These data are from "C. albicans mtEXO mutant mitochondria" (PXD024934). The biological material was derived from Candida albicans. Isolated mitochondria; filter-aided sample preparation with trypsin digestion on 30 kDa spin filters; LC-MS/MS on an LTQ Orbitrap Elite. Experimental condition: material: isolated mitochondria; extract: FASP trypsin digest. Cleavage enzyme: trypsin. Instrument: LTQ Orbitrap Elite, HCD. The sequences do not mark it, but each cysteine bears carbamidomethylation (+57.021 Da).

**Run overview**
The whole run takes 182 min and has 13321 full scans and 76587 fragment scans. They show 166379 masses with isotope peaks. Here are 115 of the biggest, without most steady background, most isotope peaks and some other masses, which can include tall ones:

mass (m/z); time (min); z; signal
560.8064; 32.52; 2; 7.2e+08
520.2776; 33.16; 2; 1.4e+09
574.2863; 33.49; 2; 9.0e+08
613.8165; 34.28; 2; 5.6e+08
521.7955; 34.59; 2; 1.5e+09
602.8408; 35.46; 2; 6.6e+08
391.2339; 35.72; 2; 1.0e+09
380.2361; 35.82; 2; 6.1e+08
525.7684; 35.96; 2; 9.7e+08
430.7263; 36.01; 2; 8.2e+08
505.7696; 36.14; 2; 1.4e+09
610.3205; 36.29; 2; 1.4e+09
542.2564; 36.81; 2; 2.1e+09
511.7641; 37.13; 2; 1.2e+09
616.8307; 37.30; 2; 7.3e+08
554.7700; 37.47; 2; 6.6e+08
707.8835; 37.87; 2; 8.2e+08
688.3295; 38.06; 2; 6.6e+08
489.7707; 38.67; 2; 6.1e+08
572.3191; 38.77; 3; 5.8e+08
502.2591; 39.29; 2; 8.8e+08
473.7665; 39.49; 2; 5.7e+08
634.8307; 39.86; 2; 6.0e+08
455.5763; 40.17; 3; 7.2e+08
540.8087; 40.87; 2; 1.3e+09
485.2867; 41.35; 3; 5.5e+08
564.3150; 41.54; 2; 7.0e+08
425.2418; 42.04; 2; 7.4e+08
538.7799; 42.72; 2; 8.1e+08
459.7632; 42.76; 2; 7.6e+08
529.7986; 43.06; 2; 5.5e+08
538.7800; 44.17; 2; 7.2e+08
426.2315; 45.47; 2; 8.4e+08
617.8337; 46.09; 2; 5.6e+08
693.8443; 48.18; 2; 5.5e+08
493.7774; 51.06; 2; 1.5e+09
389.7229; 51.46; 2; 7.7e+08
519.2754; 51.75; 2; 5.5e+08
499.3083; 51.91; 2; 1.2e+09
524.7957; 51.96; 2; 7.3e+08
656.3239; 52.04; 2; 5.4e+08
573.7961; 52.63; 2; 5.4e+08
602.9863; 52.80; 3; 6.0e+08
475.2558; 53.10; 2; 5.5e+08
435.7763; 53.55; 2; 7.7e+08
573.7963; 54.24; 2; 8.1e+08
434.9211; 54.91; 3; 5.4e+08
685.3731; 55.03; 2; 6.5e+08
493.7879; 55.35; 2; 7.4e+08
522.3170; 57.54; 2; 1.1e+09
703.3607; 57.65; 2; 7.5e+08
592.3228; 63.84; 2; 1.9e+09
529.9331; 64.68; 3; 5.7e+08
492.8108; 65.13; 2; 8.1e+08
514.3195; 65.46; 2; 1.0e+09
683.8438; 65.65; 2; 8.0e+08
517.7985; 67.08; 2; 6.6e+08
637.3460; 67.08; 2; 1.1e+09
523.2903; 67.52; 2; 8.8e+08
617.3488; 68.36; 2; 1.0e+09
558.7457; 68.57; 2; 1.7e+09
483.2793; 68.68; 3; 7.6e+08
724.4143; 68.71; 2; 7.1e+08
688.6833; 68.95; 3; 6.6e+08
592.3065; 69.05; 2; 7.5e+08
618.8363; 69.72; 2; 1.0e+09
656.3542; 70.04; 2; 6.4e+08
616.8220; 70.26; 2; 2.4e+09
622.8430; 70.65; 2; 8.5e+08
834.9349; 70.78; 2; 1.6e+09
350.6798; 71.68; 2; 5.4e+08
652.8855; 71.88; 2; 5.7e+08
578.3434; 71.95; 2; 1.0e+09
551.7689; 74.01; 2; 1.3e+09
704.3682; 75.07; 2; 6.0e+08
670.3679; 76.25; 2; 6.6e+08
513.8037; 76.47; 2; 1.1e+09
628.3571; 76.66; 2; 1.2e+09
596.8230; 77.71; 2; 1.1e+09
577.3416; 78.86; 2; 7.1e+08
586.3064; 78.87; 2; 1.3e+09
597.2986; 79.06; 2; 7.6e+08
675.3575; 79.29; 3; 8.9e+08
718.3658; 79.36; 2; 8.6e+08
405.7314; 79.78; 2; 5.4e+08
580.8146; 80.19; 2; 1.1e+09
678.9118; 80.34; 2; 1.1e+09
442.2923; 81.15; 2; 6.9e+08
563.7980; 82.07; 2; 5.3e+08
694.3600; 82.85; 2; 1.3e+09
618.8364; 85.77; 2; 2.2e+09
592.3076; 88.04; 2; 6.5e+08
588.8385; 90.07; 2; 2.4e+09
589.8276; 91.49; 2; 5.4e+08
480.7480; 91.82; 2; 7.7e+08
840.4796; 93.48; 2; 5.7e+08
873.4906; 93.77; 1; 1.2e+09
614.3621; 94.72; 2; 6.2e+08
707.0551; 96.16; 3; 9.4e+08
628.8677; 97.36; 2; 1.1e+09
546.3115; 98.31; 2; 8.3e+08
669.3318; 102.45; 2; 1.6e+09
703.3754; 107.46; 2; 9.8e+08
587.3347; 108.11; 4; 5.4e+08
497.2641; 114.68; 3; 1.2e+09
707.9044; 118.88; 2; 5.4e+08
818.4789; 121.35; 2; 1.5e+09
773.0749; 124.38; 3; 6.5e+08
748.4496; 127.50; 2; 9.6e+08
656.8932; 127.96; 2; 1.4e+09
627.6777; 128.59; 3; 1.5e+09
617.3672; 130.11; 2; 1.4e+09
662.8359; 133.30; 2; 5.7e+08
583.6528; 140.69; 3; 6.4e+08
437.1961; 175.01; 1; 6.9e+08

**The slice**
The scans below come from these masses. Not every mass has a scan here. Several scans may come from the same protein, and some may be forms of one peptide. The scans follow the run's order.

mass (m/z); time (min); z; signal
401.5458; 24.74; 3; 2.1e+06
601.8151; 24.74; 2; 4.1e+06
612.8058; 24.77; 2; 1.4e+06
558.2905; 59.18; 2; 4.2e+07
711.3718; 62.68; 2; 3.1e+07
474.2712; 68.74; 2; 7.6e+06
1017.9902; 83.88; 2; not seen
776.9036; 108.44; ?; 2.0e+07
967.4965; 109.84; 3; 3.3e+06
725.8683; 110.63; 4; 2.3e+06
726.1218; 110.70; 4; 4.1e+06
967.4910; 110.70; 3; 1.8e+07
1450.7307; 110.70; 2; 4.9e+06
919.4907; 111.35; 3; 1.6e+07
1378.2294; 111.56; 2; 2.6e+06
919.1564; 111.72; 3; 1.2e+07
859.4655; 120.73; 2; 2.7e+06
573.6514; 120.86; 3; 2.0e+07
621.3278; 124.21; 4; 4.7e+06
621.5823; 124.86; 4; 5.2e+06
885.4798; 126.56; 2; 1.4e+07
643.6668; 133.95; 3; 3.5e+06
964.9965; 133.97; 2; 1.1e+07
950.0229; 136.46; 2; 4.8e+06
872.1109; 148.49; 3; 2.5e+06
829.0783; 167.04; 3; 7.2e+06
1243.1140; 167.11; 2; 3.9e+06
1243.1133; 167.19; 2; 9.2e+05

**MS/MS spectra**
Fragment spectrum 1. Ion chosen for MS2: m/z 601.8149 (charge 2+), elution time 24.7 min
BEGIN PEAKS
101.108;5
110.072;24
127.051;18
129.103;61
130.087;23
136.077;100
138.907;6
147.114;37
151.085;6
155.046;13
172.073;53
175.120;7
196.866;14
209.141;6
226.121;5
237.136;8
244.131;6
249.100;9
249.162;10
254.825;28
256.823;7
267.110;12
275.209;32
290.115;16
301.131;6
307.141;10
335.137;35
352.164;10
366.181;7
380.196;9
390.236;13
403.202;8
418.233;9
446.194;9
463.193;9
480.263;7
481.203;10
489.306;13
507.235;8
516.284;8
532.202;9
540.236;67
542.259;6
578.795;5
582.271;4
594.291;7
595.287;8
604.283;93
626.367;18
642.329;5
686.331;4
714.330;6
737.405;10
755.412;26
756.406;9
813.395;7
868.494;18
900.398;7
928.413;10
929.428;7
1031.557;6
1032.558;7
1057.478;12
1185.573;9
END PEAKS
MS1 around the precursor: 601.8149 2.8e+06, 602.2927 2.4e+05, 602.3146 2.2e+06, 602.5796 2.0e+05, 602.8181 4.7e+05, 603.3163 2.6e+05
Proposed peptides:
1) GNYIEHVDKK (confidence 99%)
Protein: Tricalbin (TCB1, A0A1D8PEY6)
Ions assigned: 101.108 -> K immonium; 110.072 -> H immonium; 129.103 -> y1-H2O+; 130.087 -> y1-NH3+; 136.077 -> Y immonium; 147.114 -> y1+; 155.046 -> b2-NH3+; 172.073 -> b2+; 209.141 -> internal-HV-CO; 237.136 -> internal-HV; 244.131 -> internal-DK; 249.100 -> internal-EH-H2O; 267.110 -> internal-EH; 275.209 -> y2+; 307.141 -> a3+; 335.137 -> b3+; 352.164 -> internal-HVD; 366.181 -> internal-EHV; 380.196 -> internal-IEH; 390.236 -> y3+; 481.203 -> internal-EHVD; 489.306 -> y4+; 516.284 -> y8++; 626.367 -> y5+; 686.331 -> a6+; 714.330 -> b6+; 737.405 -> y6-H2O+; 755.412 -> y6+; 813.395 -> b7+; 868.494 -> y7+; 928.413 -> b8+; 1031.557 -> y8+; 1032.558 -> y8+ isotope

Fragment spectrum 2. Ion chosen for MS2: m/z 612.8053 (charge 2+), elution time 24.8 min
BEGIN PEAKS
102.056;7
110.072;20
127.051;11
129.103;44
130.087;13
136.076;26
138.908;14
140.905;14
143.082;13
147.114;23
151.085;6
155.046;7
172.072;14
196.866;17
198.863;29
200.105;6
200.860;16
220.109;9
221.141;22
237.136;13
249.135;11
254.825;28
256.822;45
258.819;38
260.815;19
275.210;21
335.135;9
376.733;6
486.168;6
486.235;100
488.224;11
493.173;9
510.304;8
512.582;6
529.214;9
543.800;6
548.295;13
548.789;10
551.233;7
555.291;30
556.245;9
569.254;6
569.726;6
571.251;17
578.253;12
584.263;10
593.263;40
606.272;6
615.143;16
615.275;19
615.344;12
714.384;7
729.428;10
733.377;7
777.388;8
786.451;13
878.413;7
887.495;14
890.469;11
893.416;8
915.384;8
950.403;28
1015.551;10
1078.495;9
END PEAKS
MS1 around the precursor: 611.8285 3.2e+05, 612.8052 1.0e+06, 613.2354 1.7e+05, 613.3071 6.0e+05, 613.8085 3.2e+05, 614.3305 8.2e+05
Against scan 1, the neutral mass is about 21.98 Da heavier. Recurring here: that scan's b2+, b3+, y1+ and y2+. Shifted by that mass: that scan's b8+ to 950.403, y6+ to 777.388, y7+ to 890.469.
Proposed peptides:
1) GNYIEHVDKK with a sodium ion in place of a proton (+21.982 Da); the site is not settled (confidence 90%)
Protein: Tricalbin (TCB1, A0A1D8PEY6)
Ions assigned: 110.072 -> H immonium; 129.103 -> y1-H2O+; 130.087 -> y1-NH3+; 136.076 -> Y immonium; 147.114 -> y1+; 155.046 -> b2-NH3+; 172.072 -> b2+; 275.210 -> y2+; 335.135 -> b3+; 777.388 -> y6+; 890.469 -> y7+; 950.403 -> b8+; 1078.495 -> b9+

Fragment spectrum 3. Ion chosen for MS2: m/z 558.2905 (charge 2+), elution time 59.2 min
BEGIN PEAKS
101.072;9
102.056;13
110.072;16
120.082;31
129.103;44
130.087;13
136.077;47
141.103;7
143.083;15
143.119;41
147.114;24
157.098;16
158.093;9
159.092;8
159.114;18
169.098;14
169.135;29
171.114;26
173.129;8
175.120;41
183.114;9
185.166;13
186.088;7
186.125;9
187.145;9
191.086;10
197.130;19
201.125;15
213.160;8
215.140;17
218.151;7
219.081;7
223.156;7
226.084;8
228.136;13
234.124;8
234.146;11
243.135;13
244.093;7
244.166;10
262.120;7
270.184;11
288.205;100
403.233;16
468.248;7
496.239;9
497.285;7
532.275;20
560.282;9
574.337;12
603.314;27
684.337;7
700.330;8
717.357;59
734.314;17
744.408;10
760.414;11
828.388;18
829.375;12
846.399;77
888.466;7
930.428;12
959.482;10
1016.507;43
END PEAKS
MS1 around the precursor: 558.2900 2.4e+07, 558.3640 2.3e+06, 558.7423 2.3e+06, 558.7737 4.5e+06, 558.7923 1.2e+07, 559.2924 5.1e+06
Proposed peptides:
1) VGIENAEDLR (confidence 99%)
Protein: Tricalbin (TCB1, A0A1D8PEY6)
Ions assigned: 102.056 -> E immonium; 129.103 -> a2+; 143.119 -> internal-GI-CO; 157.098 -> b2+; 158.093 -> y1-NH3+; 171.114 -> internal-GI; 175.120 -> y1+; 186.088 -> internal-NA; 215.140 -> internal-IE-CO; 226.084 -> internal-EN-H2O; 243.135 -> internal-IE; 244.093 -> internal-EN; 270.184 -> b3+; 288.205 -> y2+; 403.233 -> y3+; 496.239 -> b5-NH3+; 532.275 -> y4+; 603.314 -> y5+; 700.330 -> y6-NH3+; 717.357 -> y6+; 829.375 -> y7-NH3+; 846.399 -> y7+; 959.482 -> y8+; 1016.507 -> y9+

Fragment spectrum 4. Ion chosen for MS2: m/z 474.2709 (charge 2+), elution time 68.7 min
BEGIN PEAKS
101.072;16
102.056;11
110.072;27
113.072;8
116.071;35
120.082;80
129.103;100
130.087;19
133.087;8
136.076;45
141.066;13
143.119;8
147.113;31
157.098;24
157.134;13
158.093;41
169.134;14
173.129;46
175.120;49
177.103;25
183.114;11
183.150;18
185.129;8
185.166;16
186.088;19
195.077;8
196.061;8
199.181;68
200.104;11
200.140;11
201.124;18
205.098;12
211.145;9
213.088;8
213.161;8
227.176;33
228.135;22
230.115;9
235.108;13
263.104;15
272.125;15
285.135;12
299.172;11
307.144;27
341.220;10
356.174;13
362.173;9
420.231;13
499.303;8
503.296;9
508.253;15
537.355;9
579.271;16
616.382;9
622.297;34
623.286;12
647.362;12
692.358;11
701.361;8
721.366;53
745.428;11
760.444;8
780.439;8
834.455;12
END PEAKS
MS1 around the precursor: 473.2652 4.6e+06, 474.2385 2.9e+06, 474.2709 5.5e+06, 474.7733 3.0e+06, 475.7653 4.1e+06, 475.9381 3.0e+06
Proposed peptides:
1) LLVNGFER (confidence 85%)
Protein: Tricalbin (TCB1, A0A1D8PEY6)
Ions assigned: 102.056 -> E immonium; 120.082 -> F immonium; 158.093 -> y1-NH3+; 175.120 -> y1+; 199.181 -> a2+; 227.176 -> b2+; 508.253 -> y4+; 622.297 -> y5+; 721.366 -> y6+; 834.455 -> y7+

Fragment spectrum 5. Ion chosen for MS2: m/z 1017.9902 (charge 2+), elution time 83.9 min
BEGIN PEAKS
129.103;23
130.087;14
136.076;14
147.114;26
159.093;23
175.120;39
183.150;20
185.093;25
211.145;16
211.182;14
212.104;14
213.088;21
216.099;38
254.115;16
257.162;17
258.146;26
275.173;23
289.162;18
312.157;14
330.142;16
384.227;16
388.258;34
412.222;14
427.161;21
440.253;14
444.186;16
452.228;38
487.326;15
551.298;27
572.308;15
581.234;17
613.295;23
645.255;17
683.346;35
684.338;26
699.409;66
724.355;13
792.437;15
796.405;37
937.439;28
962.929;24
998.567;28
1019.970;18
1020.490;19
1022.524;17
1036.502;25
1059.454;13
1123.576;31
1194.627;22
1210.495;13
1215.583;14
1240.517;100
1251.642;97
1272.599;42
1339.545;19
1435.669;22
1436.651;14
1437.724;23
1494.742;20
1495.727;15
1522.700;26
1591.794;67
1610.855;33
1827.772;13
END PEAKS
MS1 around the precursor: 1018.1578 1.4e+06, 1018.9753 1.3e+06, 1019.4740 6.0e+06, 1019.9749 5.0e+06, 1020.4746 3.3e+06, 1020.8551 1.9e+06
Proposed peptides:
1) NTNNPGWGATTEQIVYNR (confidence 99%)
Protein: Tricalbin (TCB1, A0A1D8PEY6)
Ions assigned: 136.076 -> Y immonium; 159.093 -> W immonium; 175.120 -> y1+; 216.099 -> b2+; 289.162 -> y2+; 330.142 -> b3+; 427.161 -> b4-NH3+; 444.186 -> b4+; 452.228 -> y3+; 551.298 -> y4+; 581.234 -> b6-NH3+; 792.437 -> y6+; 796.405 -> y14++; 1022.524 -> y8+; 1123.576 -> y9+; 1194.627 -> y10+; 1251.642 -> y11+; 1437.724 -> y12+; 1494.742 -> y13+; 1591.794 -> y14+

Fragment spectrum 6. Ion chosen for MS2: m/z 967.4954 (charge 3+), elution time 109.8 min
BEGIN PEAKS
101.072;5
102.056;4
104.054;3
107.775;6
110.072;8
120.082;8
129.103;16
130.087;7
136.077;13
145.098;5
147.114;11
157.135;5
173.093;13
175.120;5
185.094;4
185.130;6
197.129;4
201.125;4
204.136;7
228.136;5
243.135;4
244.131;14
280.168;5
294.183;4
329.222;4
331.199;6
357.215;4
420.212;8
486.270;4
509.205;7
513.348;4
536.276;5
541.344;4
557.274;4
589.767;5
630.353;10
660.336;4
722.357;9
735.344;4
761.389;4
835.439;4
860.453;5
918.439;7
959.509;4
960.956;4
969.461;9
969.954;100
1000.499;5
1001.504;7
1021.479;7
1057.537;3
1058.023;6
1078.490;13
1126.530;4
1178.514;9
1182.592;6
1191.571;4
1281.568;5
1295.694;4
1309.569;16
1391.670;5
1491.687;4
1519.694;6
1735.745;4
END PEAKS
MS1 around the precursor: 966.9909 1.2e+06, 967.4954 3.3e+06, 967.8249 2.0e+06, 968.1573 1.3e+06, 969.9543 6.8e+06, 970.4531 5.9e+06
Proposed peptides:
1) TAAIESTLNPTWNEIHYVTVSSPNQK (confidence 90%)
Protein: Tricalbin (TCB1, A0A1D8PEY6)
Ions assigned: 101.072 -> Q immonium; 102.056 -> E immonium; 110.072 -> H immonium; 129.103 -> y1-H2O+; 130.087 -> y1-NH3+; 136.077 -> Y immonium; 145.098 -> a2+; 147.114 -> y1+; 173.093 -> b2+; 244.131 -> b3+; 329.222 -> a4+; 357.215 -> b4+; 486.270 -> y4+; 660.336 -> y6+; 860.453 -> y8+; 1000.499 -> y17++

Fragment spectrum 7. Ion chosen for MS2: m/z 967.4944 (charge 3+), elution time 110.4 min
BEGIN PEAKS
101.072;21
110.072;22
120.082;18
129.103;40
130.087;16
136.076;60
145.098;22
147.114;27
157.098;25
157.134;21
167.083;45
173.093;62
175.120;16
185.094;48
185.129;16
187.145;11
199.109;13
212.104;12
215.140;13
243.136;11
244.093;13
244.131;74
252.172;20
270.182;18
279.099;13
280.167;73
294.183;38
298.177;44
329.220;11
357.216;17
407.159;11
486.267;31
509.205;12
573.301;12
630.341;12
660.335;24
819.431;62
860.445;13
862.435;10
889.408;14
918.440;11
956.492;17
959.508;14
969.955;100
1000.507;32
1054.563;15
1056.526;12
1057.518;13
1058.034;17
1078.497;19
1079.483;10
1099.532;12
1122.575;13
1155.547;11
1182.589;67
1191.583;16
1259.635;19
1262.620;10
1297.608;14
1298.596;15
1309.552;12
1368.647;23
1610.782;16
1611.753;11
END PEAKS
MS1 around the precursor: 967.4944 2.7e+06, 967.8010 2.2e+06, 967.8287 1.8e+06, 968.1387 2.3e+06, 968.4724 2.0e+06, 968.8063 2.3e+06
The same precursor as scan 6. Shared peaks include that scan's b2+, b3+, b4+, y1+, y4+, y6+, y8+ and y17++.
Proposed peptides:
1) TAAIESTLNPTWNEIHYVTVSSPNQK (confidence 99%)
Protein: Tricalbin (TCB1, A0A1D8PEY6)
Ions assigned: 101.072 -> Q immonium; 110.072 -> H immonium; 129.103 -> y1-H2O+; 130.087 -> y1-NH3+; 136.076 -> Y immonium; 145.098 -> a2+; 147.114 -> y1+; 173.093 -> b2+; 244.131 -> b3+; 329.220 -> a4+; 357.216 -> b4+; 486.267 -> y4+; 573.301 -> y5+; 660.335 -> y6+; 860.445 -> y8+; 959.508 -> y9+; 1000.507 -> y17++; 1057.518 -> y18++; 1122.575 -> y10+; 1259.635 -> y11+; 1368.647 -> b25-H2O++

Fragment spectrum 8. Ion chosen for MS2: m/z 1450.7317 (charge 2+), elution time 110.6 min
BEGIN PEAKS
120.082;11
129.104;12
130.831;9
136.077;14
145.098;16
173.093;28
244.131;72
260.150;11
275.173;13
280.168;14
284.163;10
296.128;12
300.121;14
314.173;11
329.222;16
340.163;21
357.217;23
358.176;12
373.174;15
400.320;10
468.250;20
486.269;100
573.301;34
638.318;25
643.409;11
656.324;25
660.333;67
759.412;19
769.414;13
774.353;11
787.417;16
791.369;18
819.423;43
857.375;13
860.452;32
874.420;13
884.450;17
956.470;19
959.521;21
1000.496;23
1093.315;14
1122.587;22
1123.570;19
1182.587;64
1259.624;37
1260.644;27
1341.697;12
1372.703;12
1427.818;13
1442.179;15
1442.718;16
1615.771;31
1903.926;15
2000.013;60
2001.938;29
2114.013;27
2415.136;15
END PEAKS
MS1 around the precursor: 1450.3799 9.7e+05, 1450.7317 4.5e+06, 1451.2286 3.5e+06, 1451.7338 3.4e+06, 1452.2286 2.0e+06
Same neutral mass as scan 7, in a different charge state and at about the same time. Shared peaks include scan 7's y4+, y5+, y6+, y8+, y9+, y10+, y11+ and y17++.
Proposed peptides:
1) TAAIESTLNPTWNEIHYVTVSSPNQK (confidence 99%)
Protein: Tricalbin (TCB1, A0A1D8PEY6)
Ions assigned: 129.104 -> y1-H2O+; 136.077 -> Y immonium; 145.098 -> a2+; 173.093 -> b2+; 244.131 -> b3+; 275.173 -> y2+; 314.173 -> internal-AIE; 329.222 -> a4+; 340.163 -> internal-PNQ; 357.217 -> b4+; 468.250 -> b5-H2O+; 486.269 -> y4+; 573.301 -> y5+; 656.324 -> b7-H2O+; 660.333 -> y6+; 759.412 -> y7+; 769.414 -> b8-H2O+; 787.417 -> b8+; 860.452 -> y8+; 884.450 -> b9-NH3+; 959.521 -> y9+; 1000.496 -> y17++; 1122.587 -> y10+; 1259.624 -> y11+; 1372.703 -> y12+; 2000.013 -> y17+; 2114.013 -> y18+; 2415.136 -> b22+

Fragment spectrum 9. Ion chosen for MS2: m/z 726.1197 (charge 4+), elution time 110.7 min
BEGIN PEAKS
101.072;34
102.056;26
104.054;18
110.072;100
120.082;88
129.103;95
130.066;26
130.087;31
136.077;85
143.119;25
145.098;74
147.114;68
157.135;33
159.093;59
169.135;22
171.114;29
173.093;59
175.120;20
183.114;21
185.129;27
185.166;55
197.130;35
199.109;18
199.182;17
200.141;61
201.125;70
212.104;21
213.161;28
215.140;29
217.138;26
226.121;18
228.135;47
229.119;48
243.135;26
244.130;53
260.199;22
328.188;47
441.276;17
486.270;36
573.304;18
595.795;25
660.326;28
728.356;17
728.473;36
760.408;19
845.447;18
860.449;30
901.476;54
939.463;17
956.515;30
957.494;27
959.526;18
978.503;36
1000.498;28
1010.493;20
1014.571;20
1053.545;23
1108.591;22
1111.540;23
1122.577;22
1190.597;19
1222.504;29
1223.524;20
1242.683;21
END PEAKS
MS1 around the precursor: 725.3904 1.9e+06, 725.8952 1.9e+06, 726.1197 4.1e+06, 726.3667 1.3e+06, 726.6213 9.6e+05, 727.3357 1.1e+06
Proposed peptides:
1) TAAIESTLNPTWNEIHYVTVSSPNQK isolated at M+1 (confidence 85%)
Protein: Tricalbin (TCB1, A0A1D8PEY6)
Ions assigned: 101.072 -> Q immonium; 102.056 -> E immonium; 110.072 -> H immonium; 129.103 -> y1-H2O+; 130.087 -> y1-NH3+; 136.077 -> Y immonium; 145.098 -> a2+; 147.114 -> y1+; 159.093 -> W immonium; 173.093 -> b2+; 226.121 -> b3-H2O+; 244.130 -> b3+; 486.270 -> y4+; 573.304 -> y5+; 660.326 -> y6+; 860.449 -> y8+; 901.476 -> b9+; 959.526 -> y9+; 1000.498 -> y17++; 1122.577 -> y10+

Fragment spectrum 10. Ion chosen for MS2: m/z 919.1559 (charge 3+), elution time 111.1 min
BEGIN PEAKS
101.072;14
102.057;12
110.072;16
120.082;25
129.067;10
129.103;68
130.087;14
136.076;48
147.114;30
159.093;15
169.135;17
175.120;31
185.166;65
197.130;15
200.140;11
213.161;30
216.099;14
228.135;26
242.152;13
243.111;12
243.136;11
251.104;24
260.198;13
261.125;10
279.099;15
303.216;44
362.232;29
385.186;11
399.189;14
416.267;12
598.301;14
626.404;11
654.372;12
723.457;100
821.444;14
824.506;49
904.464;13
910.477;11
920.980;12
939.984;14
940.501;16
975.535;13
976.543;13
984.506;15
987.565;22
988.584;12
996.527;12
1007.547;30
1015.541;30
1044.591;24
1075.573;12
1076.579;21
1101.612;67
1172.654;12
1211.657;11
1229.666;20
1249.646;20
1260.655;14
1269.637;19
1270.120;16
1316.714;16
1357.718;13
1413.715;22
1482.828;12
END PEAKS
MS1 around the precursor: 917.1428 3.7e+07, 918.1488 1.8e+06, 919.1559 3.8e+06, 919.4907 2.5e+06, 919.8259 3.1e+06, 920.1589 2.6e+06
Proposed peptides:
1) INTTWKPVELEGASGAGGYTPPIGAIR (confidence 90%)
Protein: Tricalbin (TCB1, A0A1D8PEY6)
Ions assigned: 102.057 -> E immonium; 136.076 -> Y immonium; 159.093 -> W immonium; 175.120 -> y1+; 200.140 -> a2+; 216.099 -> internal-GAS; 228.135 -> b2+; 242.152 -> internal-IGA; 243.111 -> internal-GAGG; 362.232 -> y7++; 416.267 -> y4+; 598.301 -> b5-H2O+; 626.404 -> y6+; 723.457 -> y7+; 824.506 -> y8+; 987.565 -> y9+; 1044.591 -> y10+; 1101.612 -> y11+; 1172.654 -> y12+; 1211.657 -> y13-H2O+; 1229.666 -> y13+; 1316.714 -> y14+

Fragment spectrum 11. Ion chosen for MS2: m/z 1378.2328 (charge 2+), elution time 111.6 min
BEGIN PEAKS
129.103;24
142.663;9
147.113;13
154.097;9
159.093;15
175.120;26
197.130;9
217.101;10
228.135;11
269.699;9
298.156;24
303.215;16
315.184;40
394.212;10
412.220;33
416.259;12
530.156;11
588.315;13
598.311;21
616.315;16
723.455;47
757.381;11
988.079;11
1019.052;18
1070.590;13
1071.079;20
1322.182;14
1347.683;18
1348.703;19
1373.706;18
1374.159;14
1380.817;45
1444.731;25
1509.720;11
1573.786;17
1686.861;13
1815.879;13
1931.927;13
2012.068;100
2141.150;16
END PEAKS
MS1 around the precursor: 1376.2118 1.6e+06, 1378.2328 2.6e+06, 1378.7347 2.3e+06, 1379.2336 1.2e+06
The same neutral mass as scan 10, in a different charge state and at about the same time. Recurring here: scan 10's b2+, y1+, y4+ and y7+.
Proposed peptides:
1) INTTWKPVELEGASGAGGYTPPIGAIR (confidence 90%)
Protein: Tricalbin (TCB1, A0A1D8PEY6)
Ions assigned: 159.093 -> W immonium; 175.120 -> y1+; 197.130 -> internal-PV; 228.135 -> b2+; 315.184 -> internal-WK; 412.220 -> b4-H2O+; 416.259 -> y4+; 588.315 -> a5+; 598.311 -> b5-H2O+; 616.315 -> b5+; 723.455 -> y7+; 1070.590 -> y22++; 1444.731 -> y16+; 1573.786 -> y17+; 1686.861 -> y18+; 1931.927 -> b19+; 2012.068 -> y21+

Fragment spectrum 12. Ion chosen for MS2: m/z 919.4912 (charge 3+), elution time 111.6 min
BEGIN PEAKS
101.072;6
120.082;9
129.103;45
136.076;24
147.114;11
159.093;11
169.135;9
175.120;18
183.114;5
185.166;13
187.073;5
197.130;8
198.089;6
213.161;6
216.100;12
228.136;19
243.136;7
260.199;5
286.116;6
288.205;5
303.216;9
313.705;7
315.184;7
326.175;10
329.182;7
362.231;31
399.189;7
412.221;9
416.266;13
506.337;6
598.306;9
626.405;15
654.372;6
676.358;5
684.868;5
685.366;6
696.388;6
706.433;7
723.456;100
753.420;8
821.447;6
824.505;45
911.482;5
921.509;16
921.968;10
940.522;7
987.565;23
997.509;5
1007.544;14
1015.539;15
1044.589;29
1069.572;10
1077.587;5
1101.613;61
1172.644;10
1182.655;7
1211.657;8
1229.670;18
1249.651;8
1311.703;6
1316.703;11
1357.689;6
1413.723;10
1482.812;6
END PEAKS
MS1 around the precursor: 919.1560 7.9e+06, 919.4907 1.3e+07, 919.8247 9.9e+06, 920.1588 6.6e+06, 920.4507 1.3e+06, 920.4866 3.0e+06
Proposed peptides:
1) INTTWKPVELEGASGAGGYTPPIGAIR isolated at M+1 (confidence 99%)
Protein: Tricalbin (TCB1, A0A1D8PEY6)
Ions assigned: 136.076 -> Y immonium; 159.093 -> W immonium; 169.135 -> internal-PV-CO; 175.120 -> y1+; 187.073 -> internal-EG; 197.130 -> internal-PV; 198.089 -> internal-NT-H2O; 216.100 -> internal-NT; 228.136 -> b2+; 243.136 -> internal-EL; 288.205 -> y2+; 313.705 -> y6++; 315.184 -> internal-WK; 326.175 -> internal-PVE; 329.182 -> b3+; 362.231 -> y7++; 412.221 -> b4-H2O+; 416.266 -> y4+; 598.306 -> b5-H2O+; 626.405 -> y6+; 676.358 -> b12-NH3++; 684.868 -> b12++; 685.366 -> y15-H2O++; 706.433 -> y7-NH3+; 723.456 -> y7+; 824.505 -> y8+; 940.522 -> b8+; 987.565 -> y9+; 1044.589 -> y10+; 1069.572 -> b9+; 1101.613 -> y11+; 1172.644 -> y12+; 1182.655 -> b10+; 1211.657 -> y13-H2O+; 1229.670 -> y13+; 1311.703 -> b11+; 1316.703 -> y14+

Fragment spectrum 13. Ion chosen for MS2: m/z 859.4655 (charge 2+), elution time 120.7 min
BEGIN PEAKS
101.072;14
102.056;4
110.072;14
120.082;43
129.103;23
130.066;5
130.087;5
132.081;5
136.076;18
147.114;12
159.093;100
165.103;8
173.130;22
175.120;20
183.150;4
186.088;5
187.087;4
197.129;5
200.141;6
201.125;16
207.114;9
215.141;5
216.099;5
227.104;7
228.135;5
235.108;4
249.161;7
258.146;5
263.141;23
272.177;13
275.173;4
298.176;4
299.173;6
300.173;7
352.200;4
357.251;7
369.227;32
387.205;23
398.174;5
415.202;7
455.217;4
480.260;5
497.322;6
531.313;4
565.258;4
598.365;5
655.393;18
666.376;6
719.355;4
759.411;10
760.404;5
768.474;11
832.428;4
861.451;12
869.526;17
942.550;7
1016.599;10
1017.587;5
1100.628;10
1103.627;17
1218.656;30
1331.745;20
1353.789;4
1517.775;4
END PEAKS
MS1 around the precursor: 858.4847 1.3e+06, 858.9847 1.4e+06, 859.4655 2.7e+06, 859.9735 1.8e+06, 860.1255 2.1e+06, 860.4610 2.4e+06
Proposed peptides:
1) SLWLDSFTLGTKPPR (confidence 90%)
Protein: Tricalbin (TCB1, A0A1D8PEY6)
Ions assigned: 120.082 -> F immonium; 159.093 -> W immonium; 173.130 -> a2+; 175.120 -> y1+; 197.129 -> internal-TL-H2O; 201.125 -> b2+; 207.114 -> internal-SF-CO; 215.141 -> internal-TL; 235.108 -> internal-SF; 272.177 -> y2+; 300.173 -> internal-LW; 352.200 -> y3-NH3+; 369.227 -> y3+; 387.205 -> b3+; 415.202 -> internal-WLD; 497.322 -> y4+; 598.365 -> y5+; 655.393 -> y6+; 666.376 -> y12++; 759.411 -> y13++; 768.474 -> y7+; 869.526 -> y8+; 1016.599 -> y9+; 1103.627 -> y10+; 1218.656 -> y11+; 1331.745 -> y12+

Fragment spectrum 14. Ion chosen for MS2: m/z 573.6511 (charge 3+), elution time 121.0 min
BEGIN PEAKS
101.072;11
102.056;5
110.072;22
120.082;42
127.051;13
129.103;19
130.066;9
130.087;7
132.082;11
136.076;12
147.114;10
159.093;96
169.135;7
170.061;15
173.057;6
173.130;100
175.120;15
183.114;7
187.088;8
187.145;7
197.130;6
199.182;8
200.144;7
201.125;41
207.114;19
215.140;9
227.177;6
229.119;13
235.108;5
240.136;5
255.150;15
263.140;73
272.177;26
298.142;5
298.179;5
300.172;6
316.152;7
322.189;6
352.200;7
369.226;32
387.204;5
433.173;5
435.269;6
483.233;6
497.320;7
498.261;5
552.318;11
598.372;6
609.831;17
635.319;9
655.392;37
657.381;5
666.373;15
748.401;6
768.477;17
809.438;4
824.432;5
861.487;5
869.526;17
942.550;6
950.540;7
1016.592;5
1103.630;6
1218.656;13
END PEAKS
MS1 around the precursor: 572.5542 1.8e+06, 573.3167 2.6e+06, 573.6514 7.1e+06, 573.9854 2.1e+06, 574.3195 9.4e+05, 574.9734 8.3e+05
Proposed peptides:
1) SLWLDSFTLGTKPPR isolated at M+1 (confidence 99%)
Protein: Tricalbin (TCB1, A0A1D8PEY6)
Ions assigned: 120.082 -> F immonium; 159.093 -> W immonium; 173.130 -> a2+; 175.120 -> y1+; 183.114 -> b2-H2O+; 187.145 -> internal-TL-CO; 197.130 -> internal-TL-H2O; 201.125 -> b2+; 207.114 -> internal-SF-CO; 215.140 -> internal-TL; 229.119 -> internal-LD; 235.108 -> internal-SF; 272.177 -> internal-LW-CO; 298.142 -> internal-LDS-H2O; 300.172 -> internal-LW; 316.152 -> internal-LDS; 352.200 -> y3-NH3+; 369.226 -> y3+; 387.204 -> b3+; 435.269 -> y8++; 497.320 -> y4+; 552.318 -> y10++; 598.372 -> y5+; 609.831 -> y11++; 655.392 -> y6+; 666.373 -> y12++; 768.477 -> y7+; 869.526 -> y8+; 1016.592 -> y9+; 1103.630 -> y10+; 1218.656 -> y11+

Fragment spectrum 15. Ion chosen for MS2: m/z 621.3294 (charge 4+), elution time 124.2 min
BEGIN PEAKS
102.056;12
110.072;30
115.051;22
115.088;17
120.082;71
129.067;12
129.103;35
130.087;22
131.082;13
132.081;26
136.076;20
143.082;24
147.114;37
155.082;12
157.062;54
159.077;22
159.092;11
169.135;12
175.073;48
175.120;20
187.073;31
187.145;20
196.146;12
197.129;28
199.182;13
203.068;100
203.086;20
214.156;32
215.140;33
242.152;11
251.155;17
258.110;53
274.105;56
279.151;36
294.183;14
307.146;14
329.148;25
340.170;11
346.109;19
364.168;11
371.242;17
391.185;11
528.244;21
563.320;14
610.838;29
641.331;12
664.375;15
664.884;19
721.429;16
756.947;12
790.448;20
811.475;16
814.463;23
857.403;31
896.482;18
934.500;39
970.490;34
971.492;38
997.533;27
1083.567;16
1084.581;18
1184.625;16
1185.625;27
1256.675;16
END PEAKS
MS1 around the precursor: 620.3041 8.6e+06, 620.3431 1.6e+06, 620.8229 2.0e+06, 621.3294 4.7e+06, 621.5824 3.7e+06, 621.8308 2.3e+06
Proposed peptides:
1) QAINNLQSTVAGFGFVNDVNVFK (confidence 30%)
2) NNKPVGELSFGLHFMPTIEPVR (confidence 5%)
More than one sequence is compatible with the scan.
Ions assigned, assuming the first: 120.082 -> F immonium; 129.103 -> y1-H2O+; 130.087 -> y1-NH3+; 147.114 -> y1+; 197.129 -> y3++; 294.183 -> y2+; 934.500 -> y8+; 970.490 -> b9+; 971.492 -> b9+ isotope

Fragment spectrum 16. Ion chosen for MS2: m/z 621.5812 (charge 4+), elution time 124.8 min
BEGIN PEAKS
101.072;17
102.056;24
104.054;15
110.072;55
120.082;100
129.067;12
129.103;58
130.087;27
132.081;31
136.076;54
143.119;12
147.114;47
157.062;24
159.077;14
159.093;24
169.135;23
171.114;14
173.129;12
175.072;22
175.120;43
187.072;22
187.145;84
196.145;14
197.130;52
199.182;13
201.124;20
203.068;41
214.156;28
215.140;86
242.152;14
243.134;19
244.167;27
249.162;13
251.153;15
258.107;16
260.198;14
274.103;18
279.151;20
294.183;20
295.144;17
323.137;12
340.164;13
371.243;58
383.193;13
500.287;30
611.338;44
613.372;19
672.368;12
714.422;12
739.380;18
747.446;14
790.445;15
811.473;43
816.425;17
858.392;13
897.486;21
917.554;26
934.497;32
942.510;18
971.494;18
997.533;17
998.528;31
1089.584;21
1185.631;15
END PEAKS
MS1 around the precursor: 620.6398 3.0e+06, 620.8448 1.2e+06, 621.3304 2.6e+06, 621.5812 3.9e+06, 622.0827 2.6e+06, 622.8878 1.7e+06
Proposed peptides:
1) NNKPVGELSFGLHFMPTIEPVR isolated at M+1 (confidence 90%)
Protein: Tricalbin (TCB1, A0A1D8PEY6)
Ions assigned: 102.056 -> E immonium; 104.054 -> M immonium; 110.072 -> H immonium; 120.082 -> F immonium; 175.120 -> y1+; 340.164 -> b3-NH3+; 371.243 -> y3+; 383.193 -> internal-PVGE; 500.287 -> y4+; 613.372 -> y5+; 714.422 -> y6+; 739.380 -> b7+; 811.473 -> y7+; 942.510 -> y8+; 1089.584 -> y9+

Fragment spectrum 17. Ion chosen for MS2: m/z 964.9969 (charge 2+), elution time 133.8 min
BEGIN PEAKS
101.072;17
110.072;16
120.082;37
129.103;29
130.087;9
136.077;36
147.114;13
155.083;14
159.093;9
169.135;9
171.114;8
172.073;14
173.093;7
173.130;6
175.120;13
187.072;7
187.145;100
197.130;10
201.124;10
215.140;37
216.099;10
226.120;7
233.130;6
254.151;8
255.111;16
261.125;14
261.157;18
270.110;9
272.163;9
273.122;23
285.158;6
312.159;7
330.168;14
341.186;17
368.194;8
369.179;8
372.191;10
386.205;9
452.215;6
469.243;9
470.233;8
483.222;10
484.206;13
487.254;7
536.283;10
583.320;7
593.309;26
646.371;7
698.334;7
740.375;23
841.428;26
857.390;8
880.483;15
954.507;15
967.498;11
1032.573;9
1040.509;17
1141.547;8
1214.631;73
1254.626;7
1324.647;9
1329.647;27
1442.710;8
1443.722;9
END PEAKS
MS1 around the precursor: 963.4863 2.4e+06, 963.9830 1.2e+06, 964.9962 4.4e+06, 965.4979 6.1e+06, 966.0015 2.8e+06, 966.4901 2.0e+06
Proposed peptides:
1) TIGNTLDPYLTFGFQNK (confidence 99%)
Protein: Tricalbin (TCB1, A0A1D8PEY6)
Ions assigned: 101.072 -> Q immonium; 120.082 -> F immonium; 129.103 -> y1-H2O+; 130.087 -> y1-NH3+; 136.077 -> Y immonium; 147.114 -> y1+; 171.114 -> internal-IG; 172.073 -> internal-GN; 187.145 -> a2+; 197.130 -> b2-H2O+; 215.140 -> b2+; 216.099 -> internal-NT; 233.130 -> internal-PY-CO; 254.151 -> b3-H2O+; 255.111 -> internal-GNT-H2O; 261.125 -> internal-PY; 261.157 -> y2+; 272.163 -> b3+; 273.122 -> internal-GNT; 285.158 -> internal-IGN; 312.159 -> internal-TLD-H2O; 330.168 -> internal-TLD; 368.194 -> b4-H2O+; 369.179 -> b4-NH3+; 372.191 -> y3-NH3+; 386.205 -> b4+; 469.243 -> b5-H2O+; 470.233 -> b5-NH3+; 487.254 -> b5+; 536.283 -> y4+; 583.320 -> b6-NH3+; 593.309 -> y5+; 698.334 -> b7-NH3+; 740.375 -> y6+; 841.428 -> y7+; 954.507 -> y8+; 1214.631 -> y10+; 1329.647 -> y11+

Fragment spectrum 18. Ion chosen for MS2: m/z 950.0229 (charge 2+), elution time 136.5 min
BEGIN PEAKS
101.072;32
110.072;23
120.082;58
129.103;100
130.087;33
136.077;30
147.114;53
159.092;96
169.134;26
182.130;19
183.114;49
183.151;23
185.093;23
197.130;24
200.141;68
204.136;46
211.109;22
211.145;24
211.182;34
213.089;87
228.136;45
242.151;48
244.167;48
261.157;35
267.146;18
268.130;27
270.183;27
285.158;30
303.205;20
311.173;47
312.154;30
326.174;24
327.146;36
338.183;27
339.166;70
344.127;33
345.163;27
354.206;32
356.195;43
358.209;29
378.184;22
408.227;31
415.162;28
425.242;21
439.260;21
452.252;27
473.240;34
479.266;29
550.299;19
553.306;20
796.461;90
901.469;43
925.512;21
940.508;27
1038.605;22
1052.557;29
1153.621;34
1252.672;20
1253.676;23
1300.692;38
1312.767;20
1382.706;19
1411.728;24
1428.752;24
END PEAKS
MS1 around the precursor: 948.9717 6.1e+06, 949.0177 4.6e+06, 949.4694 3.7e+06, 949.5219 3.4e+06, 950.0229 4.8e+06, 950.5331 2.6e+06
Proposed peptides:
1) QVGAIQFDLEPLIDNPK isolated at M+2 (confidence 90%)
Protein: Tricalbin (TCB1, A0A1D8PEY6)
Ions assigned: 101.072 -> a1+; 120.082 -> F immonium; 129.103 -> y1-H2O+; 130.087 -> y1-NH3+; 147.114 -> y1+; 183.151 -> internal-PL-CO; 200.141 -> a2+; 211.109 -> b2-NH3+; 211.145 -> internal-PL; 228.136 -> b2+; 242.151 -> internal-IQ; 244.167 -> y2+; 267.146 -> b3-H2O+; 268.130 -> b3-NH3+; 285.158 -> b3+; 338.183 -> b4-H2O+; 339.166 -> b4-NH3+; 356.195 -> b4+; 358.209 -> y3+; 439.260 -> internal-PLID; 452.252 -> b5-NH3+; 473.240 -> y4+; 553.306 -> internal-PLIDN; 796.461 -> y7+; 925.512 -> y8+; 940.508 -> p-NH3++; 1153.621 -> y10+; 1300.692 -> y11+; 1411.728 -> y12-NH3+; 1428.752 -> y12+

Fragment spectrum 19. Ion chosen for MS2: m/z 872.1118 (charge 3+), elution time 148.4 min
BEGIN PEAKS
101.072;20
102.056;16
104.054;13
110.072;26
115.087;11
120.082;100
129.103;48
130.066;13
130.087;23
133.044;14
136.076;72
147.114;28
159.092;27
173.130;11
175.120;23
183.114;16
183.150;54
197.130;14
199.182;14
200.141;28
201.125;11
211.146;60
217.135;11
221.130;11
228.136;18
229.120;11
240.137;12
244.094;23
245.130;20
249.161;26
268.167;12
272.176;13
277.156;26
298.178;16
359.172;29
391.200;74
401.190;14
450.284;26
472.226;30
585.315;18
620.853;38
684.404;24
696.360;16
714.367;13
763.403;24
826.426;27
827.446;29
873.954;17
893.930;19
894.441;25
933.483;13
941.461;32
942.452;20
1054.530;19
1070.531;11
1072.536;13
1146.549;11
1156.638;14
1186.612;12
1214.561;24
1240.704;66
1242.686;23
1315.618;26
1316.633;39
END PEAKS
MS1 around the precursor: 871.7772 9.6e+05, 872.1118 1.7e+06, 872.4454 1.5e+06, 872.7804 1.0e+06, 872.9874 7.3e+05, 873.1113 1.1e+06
Proposed peptides:
1) IPISSLSEPFNITCIDFNDFRK isolated at M+1 (confidence 85%)
Protein: Tricalbin (TCB1, A0A1D8PEY6)
Ions assigned: 102.056 -> E immonium; 120.082 -> F immonium; 129.103 -> y1-H2O+; 130.087 -> y1-NH3+; 133.044 -> C(cam) immonium; 147.114 -> y1+; 183.150 -> a2+; 211.146 -> b2+; 217.135 -> y3-NH3++; 298.178 -> internal-PIS; 359.172 -> internal-PFN; 450.284 -> y3+; 826.426 -> y6+; 827.446 -> b8+; 893.930 -> y14++; 941.461 -> y7+; 1054.530 -> y8+; 1214.561 -> y9+; 1315.618 -> y10+

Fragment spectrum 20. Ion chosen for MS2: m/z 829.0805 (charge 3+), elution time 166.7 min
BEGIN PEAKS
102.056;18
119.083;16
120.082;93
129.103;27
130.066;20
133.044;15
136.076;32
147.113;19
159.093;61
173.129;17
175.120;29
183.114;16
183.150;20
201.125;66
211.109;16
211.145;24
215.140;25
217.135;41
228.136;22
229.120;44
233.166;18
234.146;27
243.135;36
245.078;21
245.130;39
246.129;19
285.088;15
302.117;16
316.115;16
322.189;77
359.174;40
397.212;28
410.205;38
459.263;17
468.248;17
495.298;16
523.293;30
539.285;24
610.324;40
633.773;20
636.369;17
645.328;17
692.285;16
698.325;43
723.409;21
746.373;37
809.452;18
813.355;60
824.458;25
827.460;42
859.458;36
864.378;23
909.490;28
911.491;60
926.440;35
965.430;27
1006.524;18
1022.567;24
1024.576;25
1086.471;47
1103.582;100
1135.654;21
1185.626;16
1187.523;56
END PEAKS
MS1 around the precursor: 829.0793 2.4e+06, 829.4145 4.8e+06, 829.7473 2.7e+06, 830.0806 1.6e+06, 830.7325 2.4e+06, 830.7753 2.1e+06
Proposed peptides:
1) IPISSLSEPFNITCIDFNDFR (confidence 99%)
Protein: Tricalbin (TCB1, A0A1D8PEY6)
Ions assigned: 102.056 -> E immonium; 120.082 -> F immonium; 133.044 -> C(cam) immonium; 175.120 -> y1+; 183.150 -> a2+; 211.145 -> b2+; 322.189 -> y2+; 359.174 -> internal-PFN; 698.325 -> y5+; 809.452 -> b8-H2O+; 813.355 -> y6+; 827.460 -> b8+; 926.440 -> y7+; 1086.471 -> y8+; 1185.626 -> b11+; 1187.523 -> y9+

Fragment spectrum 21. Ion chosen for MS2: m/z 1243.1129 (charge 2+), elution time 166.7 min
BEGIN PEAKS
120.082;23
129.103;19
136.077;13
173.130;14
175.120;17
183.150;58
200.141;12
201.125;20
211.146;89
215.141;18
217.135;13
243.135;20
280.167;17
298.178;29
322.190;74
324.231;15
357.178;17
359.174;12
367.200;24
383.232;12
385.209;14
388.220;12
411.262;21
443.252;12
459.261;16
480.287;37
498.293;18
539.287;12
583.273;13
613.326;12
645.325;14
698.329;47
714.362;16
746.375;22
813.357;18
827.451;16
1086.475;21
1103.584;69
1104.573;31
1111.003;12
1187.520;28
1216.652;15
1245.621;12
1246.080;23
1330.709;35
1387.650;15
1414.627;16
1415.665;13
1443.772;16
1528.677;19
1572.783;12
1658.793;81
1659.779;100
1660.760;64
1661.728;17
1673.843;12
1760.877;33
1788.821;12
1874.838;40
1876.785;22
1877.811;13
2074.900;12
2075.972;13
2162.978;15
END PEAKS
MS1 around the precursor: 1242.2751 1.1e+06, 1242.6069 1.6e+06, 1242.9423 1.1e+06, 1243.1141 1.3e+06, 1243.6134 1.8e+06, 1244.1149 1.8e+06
The same neutral mass as scan 20, in a different charge state and at about the same time. Recurring here: that scan's b2+, b8+, y1+, y2+, y5+, y6+, y8+ and y9+.
Proposed peptides:
1) IPISSLSEPFNITCIDFNDFR (confidence 99%)
Protein: Tricalbin (TCB1, A0A1D8PEY6)
Ions assigned: 120.082 -> F immonium; 175.120 -> y1+; 183.150 -> a2+; 211.146 -> b2+; 280.167 -> internal-PIS-H2O; 298.178 -> internal-PIS; 322.190 -> y2+; 324.231 -> b3+; 359.174 -> internal-PFN; 385.209 -> internal-PISS; 411.262 -> b4+; 480.287 -> b5-H2O+; 498.293 -> b5+; 698.329 -> y5+; 813.357 -> y6+; 827.451 -> b8+; 1086.475 -> y8+; 1187.520 -> y9+; 1414.627 -> y11+; 1658.793 -> y13+; 1874.838 -> y15+

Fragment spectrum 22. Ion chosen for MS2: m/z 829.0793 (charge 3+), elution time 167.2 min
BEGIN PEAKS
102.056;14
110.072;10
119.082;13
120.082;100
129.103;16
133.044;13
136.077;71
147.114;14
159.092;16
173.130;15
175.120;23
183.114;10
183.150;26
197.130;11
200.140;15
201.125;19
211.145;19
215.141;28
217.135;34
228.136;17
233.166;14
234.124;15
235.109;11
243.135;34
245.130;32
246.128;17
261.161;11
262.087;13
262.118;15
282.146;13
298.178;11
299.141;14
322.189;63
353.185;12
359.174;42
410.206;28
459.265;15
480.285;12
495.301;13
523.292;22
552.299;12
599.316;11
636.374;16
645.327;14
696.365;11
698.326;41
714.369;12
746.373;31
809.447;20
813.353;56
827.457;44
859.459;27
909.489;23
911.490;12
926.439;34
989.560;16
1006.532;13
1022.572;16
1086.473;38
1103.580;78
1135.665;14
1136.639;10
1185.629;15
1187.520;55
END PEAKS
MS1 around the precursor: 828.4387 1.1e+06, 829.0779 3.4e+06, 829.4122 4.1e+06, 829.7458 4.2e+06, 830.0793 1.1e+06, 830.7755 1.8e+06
Same precursor as scan 20. The peaks in common include scan 20's b11+, y1+, y2+, y5+, y6+, y7+, y8+ and y9+.
Proposed peptides:
1) IPISSLSEPFNITCIDFNDFR (confidence 99%)
Protein: Tricalbin (TCB1, A0A1D8PEY6)
Ions assigned: 102.056 -> E immonium; 120.082 -> F immonium; 133.044 -> C(cam) immonium; 175.120 -> y1+; 183.150 -> a2+; 211.145 -> b2+; 298.178 -> internal-PIS; 322.189 -> y2+; 359.174 -> internal-PFN; 480.285 -> b5-H2O+; 698.326 -> y5+; 809.447 -> b8-H2O+; 813.353 -> y6+; 827.457 -> b8+; 926.439 -> y7+; 1086.473 -> y8+; 1185.629 -> b11+; 1187.520 -> y9+

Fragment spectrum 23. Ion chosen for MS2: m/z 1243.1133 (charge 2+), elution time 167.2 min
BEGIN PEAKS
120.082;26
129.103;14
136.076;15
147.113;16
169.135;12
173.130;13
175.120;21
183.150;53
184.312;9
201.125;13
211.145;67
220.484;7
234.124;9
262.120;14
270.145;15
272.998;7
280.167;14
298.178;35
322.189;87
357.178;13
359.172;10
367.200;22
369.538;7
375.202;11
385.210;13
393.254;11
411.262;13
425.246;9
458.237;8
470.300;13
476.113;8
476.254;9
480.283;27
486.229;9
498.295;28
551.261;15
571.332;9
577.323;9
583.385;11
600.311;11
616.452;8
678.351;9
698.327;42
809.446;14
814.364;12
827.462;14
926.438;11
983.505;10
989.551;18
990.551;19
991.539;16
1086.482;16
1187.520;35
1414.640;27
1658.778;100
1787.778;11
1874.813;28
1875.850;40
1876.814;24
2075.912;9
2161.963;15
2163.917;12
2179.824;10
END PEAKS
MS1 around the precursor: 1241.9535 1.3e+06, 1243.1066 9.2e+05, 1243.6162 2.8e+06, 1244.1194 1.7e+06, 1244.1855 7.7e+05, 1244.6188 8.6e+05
The same precursor as scan 21. The peaks in common include scan 21's y1+, y2+, y5+, y8+, y9+, y11+, y13+ and y15+.
Proposed peptides:
1) IPISSLSEPFNITCIDFNDFR (confidence 99%)
Protein: Tricalbin (TCB1, A0A1D8PEY6)
Ions assigned: 120.082 -> F immonium; 173.130 -> internal-IS-CO; 175.120 -> y1+; 183.150 -> a2+; 201.125 -> internal-IS; 211.145 -> b2+; 234.124 -> internal-FN-CO; 262.120 -> internal-FN; 280.167 -> internal-PIS-H2O; 298.178 -> internal-PIS; 322.189 -> y2+; 359.172 -> internal-PFN; 375.202 -> internal-FNI; 385.210 -> internal-PISS; 393.254 -> b4-H2O+; 411.262 -> b4+; 470.300 -> a5+; 476.254 -> internal-FNIT; 480.283 -> b5-H2O+; 498.295 -> b5+; 551.261 -> y4+; 698.327 -> y5+; 809.446 -> b8-H2O+; 827.462 -> b8+; 926.438 -> y7+; 1086.482 -> y8+; 1187.520 -> y9+; 1414.640 -> y11+; 1658.778 -> y13+; 1874.813 -> y15+; 2161.963 -> y18+

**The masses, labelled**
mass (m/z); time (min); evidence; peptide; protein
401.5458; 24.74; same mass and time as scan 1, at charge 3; GNYIEHVDKK; TCB1
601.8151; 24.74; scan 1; GNYIEHVDKK; TCB1
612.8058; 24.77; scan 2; GNYIEHVDKK + a sodium ion in place of a proton (+21.982 Da) (site open); TCB1
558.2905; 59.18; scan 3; VGIENAEDLR; TCB1
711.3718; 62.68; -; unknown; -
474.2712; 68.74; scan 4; LLVNGFER; TCB1
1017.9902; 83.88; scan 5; NTNNPGWGATTEQIVYNR; TCB1
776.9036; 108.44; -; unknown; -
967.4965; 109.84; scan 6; TAAIESTLNPTWNEIHYVTVSSPNQK; TCB1
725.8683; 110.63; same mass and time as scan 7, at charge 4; TAAIESTLNPTWNEIHYVTVSSPNQK; TCB1
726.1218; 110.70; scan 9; TAAIESTLNPTWNEIHYVTVSSPNQK isolated at M+1; TCB1
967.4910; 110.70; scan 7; TAAIESTLNPTWNEIHYVTVSSPNQK; TCB1
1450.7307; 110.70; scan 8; TAAIESTLNPTWNEIHYVTVSSPNQK; TCB1
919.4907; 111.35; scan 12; INTTWKPVELEGASGAGGYTPPIGAIR isolated at M+1; TCB1
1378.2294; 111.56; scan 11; INTTWKPVELEGASGAGGYTPPIGAIR; TCB1
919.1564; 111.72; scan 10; INTTWKPVELEGASGAGGYTPPIGAIR; TCB1
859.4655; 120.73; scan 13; SLWLDSFTLGTKPPR; TCB1
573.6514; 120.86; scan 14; SLWLDSFTLGTKPPR isolated at M+1; TCB1
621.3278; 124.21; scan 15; QAINNLQSTVAGFGFVNDVNVFK (only a guess); -
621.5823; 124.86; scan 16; NNKPVGELSFGLHFMPTIEPVR isolated at M+1; TCB1
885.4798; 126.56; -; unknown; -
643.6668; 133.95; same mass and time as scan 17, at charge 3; TIGNTLDPYLTFGFQNK; TCB1
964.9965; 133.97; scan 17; TIGNTLDPYLTFGFQNK; TCB1
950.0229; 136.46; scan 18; QVGAIQFDLEPLIDNPK isolated at M+2; TCB1
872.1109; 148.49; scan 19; IPISSLSEPFNITCIDFNDFRK isolated at M+1; TCB1
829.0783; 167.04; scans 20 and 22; IPISSLSEPFNITCIDFNDFR; TCB1
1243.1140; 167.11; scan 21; IPISSLSEPFNITCIDFNDFR; TCB1
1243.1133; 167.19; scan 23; IPISSLSEPFNITCIDFNDFR; TCB1

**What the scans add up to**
- Scans 1, 2, 3, 4, 5, 6, 7, 8, 9, 10, 11, 12, 13, 14, 16, 17, 18, 19, 20, 21, 22 and 23: 12 peptides of Tricalbin (TCB1, A0A1D8PEY6). These scans cover residues 252-266, 439-455, 477-498, 501-517, 528-549, 604-621, 669-705, 719-726, 729-754 and 788-797 of its 1228 residues.